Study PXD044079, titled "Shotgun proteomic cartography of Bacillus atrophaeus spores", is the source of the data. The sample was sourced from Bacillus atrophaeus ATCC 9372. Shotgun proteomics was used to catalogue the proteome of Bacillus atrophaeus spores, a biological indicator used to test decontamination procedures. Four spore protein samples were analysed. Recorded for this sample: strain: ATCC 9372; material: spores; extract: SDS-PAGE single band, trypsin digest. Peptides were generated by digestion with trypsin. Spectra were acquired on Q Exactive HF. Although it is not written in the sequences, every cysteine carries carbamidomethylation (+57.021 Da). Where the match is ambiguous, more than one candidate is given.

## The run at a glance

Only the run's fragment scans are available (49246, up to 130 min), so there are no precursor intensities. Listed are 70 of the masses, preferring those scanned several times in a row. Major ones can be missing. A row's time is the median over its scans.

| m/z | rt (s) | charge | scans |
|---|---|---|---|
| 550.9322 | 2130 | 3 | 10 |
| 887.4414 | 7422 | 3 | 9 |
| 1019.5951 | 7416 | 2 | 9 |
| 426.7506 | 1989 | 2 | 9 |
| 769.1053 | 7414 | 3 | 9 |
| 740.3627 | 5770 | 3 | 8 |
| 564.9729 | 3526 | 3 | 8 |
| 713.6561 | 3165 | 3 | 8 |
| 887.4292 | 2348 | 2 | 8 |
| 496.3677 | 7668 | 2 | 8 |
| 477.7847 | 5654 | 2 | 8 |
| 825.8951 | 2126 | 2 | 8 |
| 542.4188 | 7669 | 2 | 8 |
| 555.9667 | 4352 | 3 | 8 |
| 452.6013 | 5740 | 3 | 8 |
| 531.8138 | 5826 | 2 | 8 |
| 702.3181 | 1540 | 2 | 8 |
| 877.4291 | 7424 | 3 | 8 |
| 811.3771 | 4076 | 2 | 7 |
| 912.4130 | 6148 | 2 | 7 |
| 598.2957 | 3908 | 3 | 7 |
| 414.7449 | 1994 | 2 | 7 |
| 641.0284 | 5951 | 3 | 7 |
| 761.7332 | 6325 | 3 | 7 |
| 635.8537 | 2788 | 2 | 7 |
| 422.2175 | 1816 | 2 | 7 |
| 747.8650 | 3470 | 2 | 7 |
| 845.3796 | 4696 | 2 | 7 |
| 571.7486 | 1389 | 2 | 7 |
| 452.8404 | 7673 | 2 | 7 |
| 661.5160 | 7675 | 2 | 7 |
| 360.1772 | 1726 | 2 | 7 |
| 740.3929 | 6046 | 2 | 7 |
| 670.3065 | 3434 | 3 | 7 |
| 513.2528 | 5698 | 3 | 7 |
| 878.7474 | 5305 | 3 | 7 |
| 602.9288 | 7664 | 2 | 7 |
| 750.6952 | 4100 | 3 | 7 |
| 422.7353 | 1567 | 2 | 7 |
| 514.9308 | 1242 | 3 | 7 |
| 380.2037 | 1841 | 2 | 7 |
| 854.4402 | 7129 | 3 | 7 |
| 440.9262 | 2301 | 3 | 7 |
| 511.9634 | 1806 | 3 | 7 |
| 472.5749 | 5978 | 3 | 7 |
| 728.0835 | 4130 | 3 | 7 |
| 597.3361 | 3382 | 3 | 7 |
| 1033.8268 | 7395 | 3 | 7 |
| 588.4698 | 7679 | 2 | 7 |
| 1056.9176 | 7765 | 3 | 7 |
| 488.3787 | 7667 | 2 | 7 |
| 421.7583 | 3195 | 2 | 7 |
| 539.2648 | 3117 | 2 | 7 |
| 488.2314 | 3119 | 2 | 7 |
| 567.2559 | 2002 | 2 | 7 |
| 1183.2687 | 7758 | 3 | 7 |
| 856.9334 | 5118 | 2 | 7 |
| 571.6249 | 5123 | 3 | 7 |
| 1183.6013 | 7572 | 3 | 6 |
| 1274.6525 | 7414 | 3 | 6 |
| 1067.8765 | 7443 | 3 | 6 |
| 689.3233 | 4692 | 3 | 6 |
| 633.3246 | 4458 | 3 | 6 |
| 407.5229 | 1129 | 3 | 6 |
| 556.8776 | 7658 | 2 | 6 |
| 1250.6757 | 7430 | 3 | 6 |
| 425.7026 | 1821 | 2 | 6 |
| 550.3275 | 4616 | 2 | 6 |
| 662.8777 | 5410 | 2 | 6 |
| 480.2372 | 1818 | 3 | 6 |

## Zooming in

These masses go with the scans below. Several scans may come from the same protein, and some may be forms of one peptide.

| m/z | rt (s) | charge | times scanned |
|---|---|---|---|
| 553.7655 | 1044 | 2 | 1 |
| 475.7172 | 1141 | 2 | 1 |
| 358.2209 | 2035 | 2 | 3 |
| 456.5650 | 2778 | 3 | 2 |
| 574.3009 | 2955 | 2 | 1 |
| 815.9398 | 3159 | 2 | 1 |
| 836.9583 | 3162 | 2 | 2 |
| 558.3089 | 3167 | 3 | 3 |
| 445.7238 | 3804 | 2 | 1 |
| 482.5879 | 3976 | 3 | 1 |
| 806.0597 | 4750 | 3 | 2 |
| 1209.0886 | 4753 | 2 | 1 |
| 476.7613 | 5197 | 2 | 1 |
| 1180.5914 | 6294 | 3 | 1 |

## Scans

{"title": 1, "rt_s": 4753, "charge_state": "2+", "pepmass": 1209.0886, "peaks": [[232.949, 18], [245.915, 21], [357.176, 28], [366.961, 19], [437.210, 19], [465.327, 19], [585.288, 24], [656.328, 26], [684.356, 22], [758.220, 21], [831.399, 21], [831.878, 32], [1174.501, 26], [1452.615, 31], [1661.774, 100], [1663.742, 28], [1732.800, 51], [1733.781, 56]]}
First choice: GADLVEVAPIYDHSEQTANTASK picked at isotope +1 (prob. 60%)
Peak identities:
* 1661.774 = y15
* 1732.800 = y16
* 357.176 = b4
* 585.288 = b6
* 684.356 = b7
* 831.399 = y15++

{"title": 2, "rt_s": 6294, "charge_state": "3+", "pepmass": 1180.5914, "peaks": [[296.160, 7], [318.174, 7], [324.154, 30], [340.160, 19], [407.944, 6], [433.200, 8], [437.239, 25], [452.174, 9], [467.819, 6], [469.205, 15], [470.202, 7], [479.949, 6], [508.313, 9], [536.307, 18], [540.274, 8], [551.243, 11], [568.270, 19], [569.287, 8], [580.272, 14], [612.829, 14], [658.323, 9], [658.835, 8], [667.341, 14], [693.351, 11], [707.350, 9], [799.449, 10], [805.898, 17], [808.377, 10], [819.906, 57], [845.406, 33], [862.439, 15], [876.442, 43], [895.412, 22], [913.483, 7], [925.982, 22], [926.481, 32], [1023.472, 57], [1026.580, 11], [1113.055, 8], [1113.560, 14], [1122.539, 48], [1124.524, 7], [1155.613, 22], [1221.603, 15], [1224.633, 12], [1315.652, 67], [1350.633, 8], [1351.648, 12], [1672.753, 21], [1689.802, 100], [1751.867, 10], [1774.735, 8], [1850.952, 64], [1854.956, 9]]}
First choice: AIVQIHHGGIECPPELVPNQEVVGASDIFDNGK (prob. 99%)
Peak identities:
* 1689.802 = y16
* 1315.652 = b12
* 1850.952 = b17
* 819.906 = b15++
* 1023.472 = y10
* 1122.539 = y11
* 876.442 = b16++
* 845.406 = y16++
* 926.481 = b17++ isotope
* 324.154 = int PPE
* 437.239 = int PPEL
* 1155.613 = b11
* 895.412 = y8
* 925.982 = b17++
* 1672.753 = y16-NH3
* 340.160 = int PNQ
* 568.270 = int PNQEV
* 536.307 = int PPELV
* 1221.603 = y12
* 469.205 = int PNQE
* 667.341 = int PNQEVV
* 580.272 = y5
* 1113.560 = y21++ isotope
* 1351.648 = y13 isotope
* 1026.580 = b10
* 693.351 = y6
* 1751.867 = b16
* 799.449 = b7
* 808.377 = y7
* 508.313 = b5-NH3
* 658.323 = b12++
* 1350.633 = y13
* 1113.055 = y21++
* 433.200 = y4
* 913.483 = b9
* 318.174 = y3

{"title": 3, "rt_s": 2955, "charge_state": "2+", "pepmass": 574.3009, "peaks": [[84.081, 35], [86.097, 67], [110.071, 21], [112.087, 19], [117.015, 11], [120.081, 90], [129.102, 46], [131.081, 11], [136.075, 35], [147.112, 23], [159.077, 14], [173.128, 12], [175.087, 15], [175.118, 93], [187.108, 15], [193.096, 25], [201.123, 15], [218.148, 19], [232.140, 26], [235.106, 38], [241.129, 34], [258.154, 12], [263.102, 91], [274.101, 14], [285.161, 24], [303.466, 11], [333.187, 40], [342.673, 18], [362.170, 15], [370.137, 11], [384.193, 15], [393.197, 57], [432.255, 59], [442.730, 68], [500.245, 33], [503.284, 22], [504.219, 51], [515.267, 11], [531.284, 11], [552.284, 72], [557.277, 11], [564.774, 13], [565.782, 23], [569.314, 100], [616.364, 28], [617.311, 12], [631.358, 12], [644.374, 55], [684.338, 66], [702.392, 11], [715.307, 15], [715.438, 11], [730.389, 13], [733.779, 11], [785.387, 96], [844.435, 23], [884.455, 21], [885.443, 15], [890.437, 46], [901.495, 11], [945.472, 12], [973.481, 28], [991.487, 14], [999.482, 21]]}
First choice: TRMDLLNER (prob. 99%)
Peak identities:
* 175.118 = y1
* 86.097 = imm. L/I
* 644.374 = y5
* 504.219 = b4
* 890.437 = y7
* 241.129 = b2-NH3
* 973.481 = b8
* 844.435 = b7
* 565.782 = precursor-NH3++
* 112.087 = imm. R-NH3
* 730.389 = b6
* 258.154 = b2
* 617.311 = b5
* 702.392 = a6
* 515.267 = y8-NH3++
* 531.284 = y4
Likely interfering peptide: FDVTDHVTGR [z=2] - y2 232.140, b2 263.102, y3 333.187, b3 362.170, y4 432.255, y5 569.314, y6 684.338, b6 715.307, y7 785.387, y8 884.455, y9 999.482

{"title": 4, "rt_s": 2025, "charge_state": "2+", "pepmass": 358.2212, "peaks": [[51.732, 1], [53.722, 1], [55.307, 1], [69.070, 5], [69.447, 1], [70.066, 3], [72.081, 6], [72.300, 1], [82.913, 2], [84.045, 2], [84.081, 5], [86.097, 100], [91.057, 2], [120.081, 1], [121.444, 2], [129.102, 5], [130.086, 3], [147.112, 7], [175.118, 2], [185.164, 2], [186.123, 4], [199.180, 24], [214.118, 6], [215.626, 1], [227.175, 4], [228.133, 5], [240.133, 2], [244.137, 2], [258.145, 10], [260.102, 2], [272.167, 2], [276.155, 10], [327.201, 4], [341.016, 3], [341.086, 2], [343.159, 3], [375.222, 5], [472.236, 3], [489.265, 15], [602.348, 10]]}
First choice: none found

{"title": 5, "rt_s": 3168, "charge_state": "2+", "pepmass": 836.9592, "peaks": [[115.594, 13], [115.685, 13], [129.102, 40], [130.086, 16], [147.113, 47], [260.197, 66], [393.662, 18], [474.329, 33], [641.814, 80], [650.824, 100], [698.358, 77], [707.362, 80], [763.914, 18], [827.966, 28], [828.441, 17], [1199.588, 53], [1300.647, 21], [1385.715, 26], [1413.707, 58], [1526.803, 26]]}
First choice: VKEGREEEIETIIK (prob. 90%)
Peak identities:
* 650.824 = b11++
* 641.814 = b11-H2O++
* 707.362 = b12++
* 698.358 = b12-H2O++
* 260.197 = y2
* 1413.707 = b12
* 1199.588 = b10
* 147.113 = y1
* 129.102 = y1-H2O
* 474.329 = y4
* 1526.803 = b13
* 1300.647 = b11
* 763.914 = b13++
* 828.441 = precursor-NH3++
* 130.086 = y1-NH3

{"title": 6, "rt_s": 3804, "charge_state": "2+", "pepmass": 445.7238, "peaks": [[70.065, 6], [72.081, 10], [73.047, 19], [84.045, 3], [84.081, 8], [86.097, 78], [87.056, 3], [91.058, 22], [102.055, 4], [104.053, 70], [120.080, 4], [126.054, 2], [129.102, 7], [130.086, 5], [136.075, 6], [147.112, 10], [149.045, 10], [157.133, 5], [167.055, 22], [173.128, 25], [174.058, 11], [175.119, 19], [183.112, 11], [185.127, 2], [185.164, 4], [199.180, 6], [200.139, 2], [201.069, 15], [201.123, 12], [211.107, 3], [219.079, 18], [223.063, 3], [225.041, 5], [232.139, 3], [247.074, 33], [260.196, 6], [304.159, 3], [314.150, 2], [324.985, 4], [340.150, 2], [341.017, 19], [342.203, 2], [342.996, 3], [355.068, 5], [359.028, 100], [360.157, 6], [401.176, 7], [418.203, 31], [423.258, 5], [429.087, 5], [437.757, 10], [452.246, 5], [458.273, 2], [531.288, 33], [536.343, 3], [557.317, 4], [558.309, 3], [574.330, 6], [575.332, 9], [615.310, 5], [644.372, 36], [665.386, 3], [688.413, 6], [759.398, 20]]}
Compared with scan 3, the neutral mass is about 257.15 Da lighter. Shared peaks include scan 3's y1, y4 and y5. Shifted by that mass: scan 3's b5 to 360.157 (b3 here).
First choice: MDLLNER (prob. 99%)
Peak identities:
* 86.097 = imm. L/I
* 104.053 = imm. M
* 644.372 = y5
* 247.074 = b2
* 531.288 = y4
* 418.203 = y3
* 759.398 = y6
* 175.119 = y1
* 219.079 = a2
* 401.176 = y3-NH3
* 360.157 = b3
* 102.055 = imm. E
* 84.045 = imm. E-H2O
* 304.159 = y2
* 87.056 = imm. N
* 342.203 = int DLL

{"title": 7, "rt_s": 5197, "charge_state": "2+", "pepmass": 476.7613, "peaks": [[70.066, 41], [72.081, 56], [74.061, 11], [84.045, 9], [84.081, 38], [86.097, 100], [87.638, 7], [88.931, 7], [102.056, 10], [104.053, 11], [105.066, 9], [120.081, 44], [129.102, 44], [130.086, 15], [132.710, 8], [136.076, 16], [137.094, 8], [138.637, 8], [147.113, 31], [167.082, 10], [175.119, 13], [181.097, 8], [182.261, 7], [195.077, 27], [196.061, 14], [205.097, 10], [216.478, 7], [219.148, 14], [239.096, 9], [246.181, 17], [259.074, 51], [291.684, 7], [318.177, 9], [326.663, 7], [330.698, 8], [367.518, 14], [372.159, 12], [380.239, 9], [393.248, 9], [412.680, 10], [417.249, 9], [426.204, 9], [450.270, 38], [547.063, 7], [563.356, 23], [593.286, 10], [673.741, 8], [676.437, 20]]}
First choice: EM[Oxidation]LLGFVK (prob. 99%)
Peak identities:
* 86.097 = imm. L/I
* 72.081 = imm. V
* 259.074 = b2-H2O
* 120.081 = imm. F
* 129.102 = y1-H2O
* 84.081 = imm. K-NH3
* 450.270 = y4
* 147.113 = y1
* 563.356 = y5
* 676.437 = y6
* 246.181 = y2
* 130.086 = y1-NH3
* 372.159 = b3-H2O
* 104.053 = imm. M
* 102.056 = a1
* 205.097 = int GF
* 393.248 = y3
* 84.045 = imm. E-H2O
* 417.249 = int LGFV

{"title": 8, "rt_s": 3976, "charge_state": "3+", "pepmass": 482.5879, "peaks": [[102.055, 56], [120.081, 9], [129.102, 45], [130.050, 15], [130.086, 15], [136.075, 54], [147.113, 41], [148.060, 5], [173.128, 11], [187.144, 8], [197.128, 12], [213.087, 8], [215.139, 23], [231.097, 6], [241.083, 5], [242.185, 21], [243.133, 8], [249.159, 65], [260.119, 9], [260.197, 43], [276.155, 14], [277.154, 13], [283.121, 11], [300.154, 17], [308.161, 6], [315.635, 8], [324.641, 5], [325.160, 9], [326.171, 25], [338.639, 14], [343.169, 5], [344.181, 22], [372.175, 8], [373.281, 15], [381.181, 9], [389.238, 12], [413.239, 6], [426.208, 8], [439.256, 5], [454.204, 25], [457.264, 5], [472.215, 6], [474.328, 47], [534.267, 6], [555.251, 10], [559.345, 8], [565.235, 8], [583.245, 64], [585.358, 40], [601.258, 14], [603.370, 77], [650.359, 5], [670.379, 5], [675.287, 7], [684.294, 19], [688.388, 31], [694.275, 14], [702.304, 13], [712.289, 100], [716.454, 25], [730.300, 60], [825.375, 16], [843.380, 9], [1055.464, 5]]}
Compared with scan 5, this peptide measures about 227.16 Da lighter. The peaks in common include that scan's y1, y2 and y4.
First choice: EGREEEIETIIK (prob. 99%)
Peak identities:
* 712.289 = b6-H2O
* 603.370 = y5
* 583.245 = b5-H2O
* 730.300 = b6
* 102.055 = a1
* 474.328 = y4
* 129.102 = y1-H2O
* 260.197 = y2
* 147.113 = y1
* 585.358 = y5-H2O
* 454.204 = b4-H2O
* 716.454 = y6
* 326.171 = int IET-H2O
* 215.139 = int TI
* 344.181 = int IET
* 242.185 = y2-H2O
* 825.375 = b7-H2O
* 373.281 = y3
* 130.086 = y1-NH3
* 601.258 = b5
* 702.304 = a6
* 197.128 = int TI-H2O
* 325.160 = b3-H2O
* 843.380 = b7
* 372.175 = int EEI
* 243.133 = int EI
* 213.087 = int ET-H2O
* 187.144 = y3++
* 231.097 = int ET
* 472.215 = b4
* 457.264 = int IETI
* 1055.464 = b9-H2O
* 343.169 = b3

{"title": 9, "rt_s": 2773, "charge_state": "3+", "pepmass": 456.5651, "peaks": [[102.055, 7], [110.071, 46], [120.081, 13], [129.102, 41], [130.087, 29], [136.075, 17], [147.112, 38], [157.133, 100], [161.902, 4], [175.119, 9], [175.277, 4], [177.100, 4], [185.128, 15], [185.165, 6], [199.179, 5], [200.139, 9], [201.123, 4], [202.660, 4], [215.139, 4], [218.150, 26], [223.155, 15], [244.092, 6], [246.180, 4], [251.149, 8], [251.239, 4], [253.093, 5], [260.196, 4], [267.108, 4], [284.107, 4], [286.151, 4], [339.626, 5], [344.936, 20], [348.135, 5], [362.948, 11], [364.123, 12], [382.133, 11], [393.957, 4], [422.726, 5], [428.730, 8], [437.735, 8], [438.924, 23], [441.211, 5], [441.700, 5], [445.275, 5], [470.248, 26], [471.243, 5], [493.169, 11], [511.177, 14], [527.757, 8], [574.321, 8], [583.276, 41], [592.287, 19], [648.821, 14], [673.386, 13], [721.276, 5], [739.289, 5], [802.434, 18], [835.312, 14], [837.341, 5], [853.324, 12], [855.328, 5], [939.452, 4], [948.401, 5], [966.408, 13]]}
First choice: ALEDHEVENIAK (prob. 99%)
Peak identities:
* 157.133 = a2
* 110.071 = imm. H
* 129.102 = y1-H2O
* 583.276 = y10-H2O++
* 147.112 = y1
* 130.087 = y1-NH3
* 470.248 = y8++
* 218.150 = y2
* 592.287 = y10++
* 802.434 = y7
* 185.128 = b2
* 511.177 = int EDHE
* 648.821 = y11++
* 673.386 = y6
* 364.123 = int EDH-H2O
* 382.133 = int EDH
* 200.139 = y2-H2O
* 527.757 = y9++
* 574.321 = y5
* 102.055 = imm. E
* 244.092 = int EN
* 445.275 = y4
* 253.093 = int DH
* 201.123 = y2-NH3
* 267.108 = int HE

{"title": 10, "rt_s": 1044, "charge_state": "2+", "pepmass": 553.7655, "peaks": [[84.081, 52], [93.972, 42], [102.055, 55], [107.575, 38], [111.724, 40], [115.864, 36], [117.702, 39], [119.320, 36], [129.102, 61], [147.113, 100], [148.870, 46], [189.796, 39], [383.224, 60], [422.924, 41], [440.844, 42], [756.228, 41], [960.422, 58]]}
First choice: TDRWGGSAEK (prob. 60%)
Peak identities:
* 147.113 = y1
* 129.102 = y1-H2O
* 960.422 = b9
* 102.055 = imm. E
* 84.081 = imm. K-NH3

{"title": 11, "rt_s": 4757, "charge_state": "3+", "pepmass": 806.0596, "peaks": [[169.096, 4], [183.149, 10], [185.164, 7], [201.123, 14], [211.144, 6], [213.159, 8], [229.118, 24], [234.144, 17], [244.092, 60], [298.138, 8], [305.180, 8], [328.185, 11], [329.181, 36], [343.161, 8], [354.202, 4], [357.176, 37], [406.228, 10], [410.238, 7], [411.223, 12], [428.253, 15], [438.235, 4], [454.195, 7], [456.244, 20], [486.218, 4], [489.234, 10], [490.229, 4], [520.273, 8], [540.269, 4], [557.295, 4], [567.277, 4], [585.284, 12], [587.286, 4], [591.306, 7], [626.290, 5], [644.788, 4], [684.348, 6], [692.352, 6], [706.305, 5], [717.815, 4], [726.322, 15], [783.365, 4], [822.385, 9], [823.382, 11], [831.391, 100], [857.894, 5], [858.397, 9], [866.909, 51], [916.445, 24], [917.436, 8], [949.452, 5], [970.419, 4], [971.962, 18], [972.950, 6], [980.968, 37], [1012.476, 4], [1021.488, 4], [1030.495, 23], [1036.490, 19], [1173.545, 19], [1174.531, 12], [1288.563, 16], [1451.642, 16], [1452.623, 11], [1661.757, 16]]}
First choice: GADLVEVAPIYDHSEQTANTASK (prob. 99%)
Peak identities:
* 831.391 = y15++
* 244.092 = b3
* 866.909 = y16++
* 980.968 = y18++
* 357.176 = b4
* 329.181 = a4
* 229.118 = int DL
* 916.445 = y17++
* 1030.495 = y19++
* 456.244 = b5
* 1173.545 = y11
* 1036.490 = y10
* 971.962 = y18-H2O++
* 234.144 = y2
* 1661.757 = y15
* 1288.563 = y12
* 1451.642 = y13
* 726.322 = y13++
* 201.123 = int DL-CO
* 585.284 = b6
* 328.185 = int DLV
* 489.234 = int PIYD
* 183.149 = int PI-CO
* 406.228 = y4
* 822.385 = y15-H2O++
* 858.397 = y16-NH3++
* 213.159 = int LV
* 520.273 = y5
* 305.180 = y3
* 185.164 = int LV-CO
* 591.306 = y6
* 692.352 = y7
* 211.144 = int PI
* 684.348 = b7
* 857.894 = y16-H2O++
* 949.452 = y9
* 626.290 = int PIYDH
* 438.235 = b5-H2O
* 1021.488 = y19-H2O++
* 567.277 = b6-H2O
* 169.096 = int AP
* 587.286 = y11++
* 717.815 = y13-NH3++
* 557.295 = a6
* 644.788 = y12++

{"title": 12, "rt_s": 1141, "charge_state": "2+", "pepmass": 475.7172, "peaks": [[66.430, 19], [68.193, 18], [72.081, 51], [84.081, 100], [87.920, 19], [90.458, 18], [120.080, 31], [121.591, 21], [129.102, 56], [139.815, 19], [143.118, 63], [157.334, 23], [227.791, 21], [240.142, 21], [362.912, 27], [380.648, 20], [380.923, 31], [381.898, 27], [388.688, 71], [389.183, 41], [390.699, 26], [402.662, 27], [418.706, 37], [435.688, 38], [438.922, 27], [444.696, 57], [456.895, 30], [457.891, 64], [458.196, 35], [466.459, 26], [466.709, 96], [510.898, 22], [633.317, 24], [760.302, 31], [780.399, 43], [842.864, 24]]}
First choice: none found

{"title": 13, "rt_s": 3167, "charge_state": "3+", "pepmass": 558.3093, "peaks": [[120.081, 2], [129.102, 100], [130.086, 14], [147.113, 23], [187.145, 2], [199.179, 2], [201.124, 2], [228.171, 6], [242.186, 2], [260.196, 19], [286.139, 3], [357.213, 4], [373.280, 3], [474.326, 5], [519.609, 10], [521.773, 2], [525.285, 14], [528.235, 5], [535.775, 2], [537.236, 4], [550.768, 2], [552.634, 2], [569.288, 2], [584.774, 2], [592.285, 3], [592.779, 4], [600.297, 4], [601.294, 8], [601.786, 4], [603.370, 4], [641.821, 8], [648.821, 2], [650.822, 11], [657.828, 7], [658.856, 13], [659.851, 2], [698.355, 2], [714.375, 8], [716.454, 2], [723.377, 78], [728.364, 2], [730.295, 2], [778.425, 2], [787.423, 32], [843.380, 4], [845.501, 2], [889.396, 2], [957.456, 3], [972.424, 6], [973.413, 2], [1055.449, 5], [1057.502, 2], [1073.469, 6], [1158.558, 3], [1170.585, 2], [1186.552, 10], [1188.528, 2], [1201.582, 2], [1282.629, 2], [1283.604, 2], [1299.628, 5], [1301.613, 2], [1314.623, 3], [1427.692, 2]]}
The same neutral mass as scan 5, in a different charge state and at about the same time. Shared peaks include scan 5's b11++, y1, y2 and y4.
First choice: VKEGREEEIETIIK (prob. 99%)
Peak identities:
* 129.102 = y1-H2O
* 723.377 = y12++
* 787.423 = y13++
* 147.113 = y1
* 260.196 = y2
* 525.285 = y13+++
* 130.086 = y1-NH3
* 658.856 = y11++
* 650.822 = b11++
* 714.375 = y12-H2O++
* 641.821 = b11-H2O++
* 228.171 = b2
* 474.326 = y4
* 600.297 = b10++
* 357.213 = b3
* 603.370 = y5
* 957.456 = b8
* 373.280 = y3
* 242.186 = y2-H2O
* 552.634 = precursor-NH3+++
* 698.355 = b12-H2O++
* 716.454 = y6
* 1282.629 = b11-H2O
* 535.775 = b9++
* 778.425 = y13-H2O++
* 187.145 = y3++
* 1283.604 = b11-NH3
* 845.501 = y7

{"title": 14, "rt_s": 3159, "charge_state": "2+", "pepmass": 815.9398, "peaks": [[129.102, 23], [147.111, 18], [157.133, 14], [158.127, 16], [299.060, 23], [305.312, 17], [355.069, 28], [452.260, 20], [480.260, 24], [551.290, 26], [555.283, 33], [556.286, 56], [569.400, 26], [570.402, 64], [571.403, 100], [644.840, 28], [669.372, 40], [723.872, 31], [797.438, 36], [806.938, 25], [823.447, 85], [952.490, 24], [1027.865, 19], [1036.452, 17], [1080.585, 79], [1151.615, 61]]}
First choice: AIASHAKEPFALGYR (prob. 90%)
Peak identities:
* 823.447 = y7
* 1080.585 = y9
* 1151.615 = y10
* 723.872 = y13++
* 644.840 = y11++
* 551.290 = b6
* 806.938 = precursor-H2O++
* 952.490 = y8
* 480.260 = b5
* 452.260 = a5
* 157.133 = a2

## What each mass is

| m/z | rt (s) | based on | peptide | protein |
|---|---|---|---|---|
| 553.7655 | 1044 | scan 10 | TDRWGGSAEK (uncertain) | NADH-dependent flavin oxidoreductase (A0ABN3ZAP5), if the peptide is right |
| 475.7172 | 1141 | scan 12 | unlabelled | - |
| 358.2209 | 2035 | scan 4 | unlabelled | - |
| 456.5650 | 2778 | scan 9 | ALEDHEVENIAK | NADH-dependent flavin oxidoreductase (A0ABN3ZAP5) |
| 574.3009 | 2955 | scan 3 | TRMDLLNER | NADH-dependent flavin oxidoreductase (A0ABN3ZAP5) |
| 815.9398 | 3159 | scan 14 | AIASHAKEPFALGYR | NADH-dependent flavin oxidoreductase (A0ABN3ZAP5) |
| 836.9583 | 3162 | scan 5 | VKEGREEEIETIIK | NADH-dependent flavin oxidoreductase (A0ABN3ZAP5) |
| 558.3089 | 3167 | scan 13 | VKEGREEEIETIIK | NADH-dependent flavin oxidoreductase (A0ABN3ZAP5) |
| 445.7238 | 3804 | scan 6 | MDLLNER | NADH-dependent flavin oxidoreductase (A0ABN3ZAP5) |
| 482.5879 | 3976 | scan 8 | EGREEEIETIIK | NADH-dependent flavin oxidoreductase (A0ABN3ZAP5) |
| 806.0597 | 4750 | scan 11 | GADLVEVAPIYDHSEQTANTASK | Agmatinase (A0ABM5M259) |
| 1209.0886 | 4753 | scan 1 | GADLVEVAPIYDHSEQTANTASK picked at isotope +1 (uncertain) | Agmatinase (A0ABM5M259), if the peptide is right |
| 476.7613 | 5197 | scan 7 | EM[Oxidation]LLGFVK | Agmatinase (A0ABM5M259) |
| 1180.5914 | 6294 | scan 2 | AIVQIHHGGIECPPELVPNQEVVGASDIFDNGK | NADH-dependent flavin oxidoreductase (A0ABN3ZAP5) |

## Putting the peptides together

- Scans 2, 3, 5, 6, 8, 9, 13 and 14: 7 peptides of NADH-dependent flavin oxidoreductase (BATR1942_10410, A0ABN3ZAP5). These scans cover residues 101-133, 138-149, 212-226, 277-285 and 331-344 of its 372 residues. Scan 10 may belong here too.
- Scans 7 and 11: 2 peptides of Agmatinase (BATR1942_16705, A0ABM5M259). These scans cover residues 257-279 and 283-290 of its 290 residues. Scan 1 may belong here too.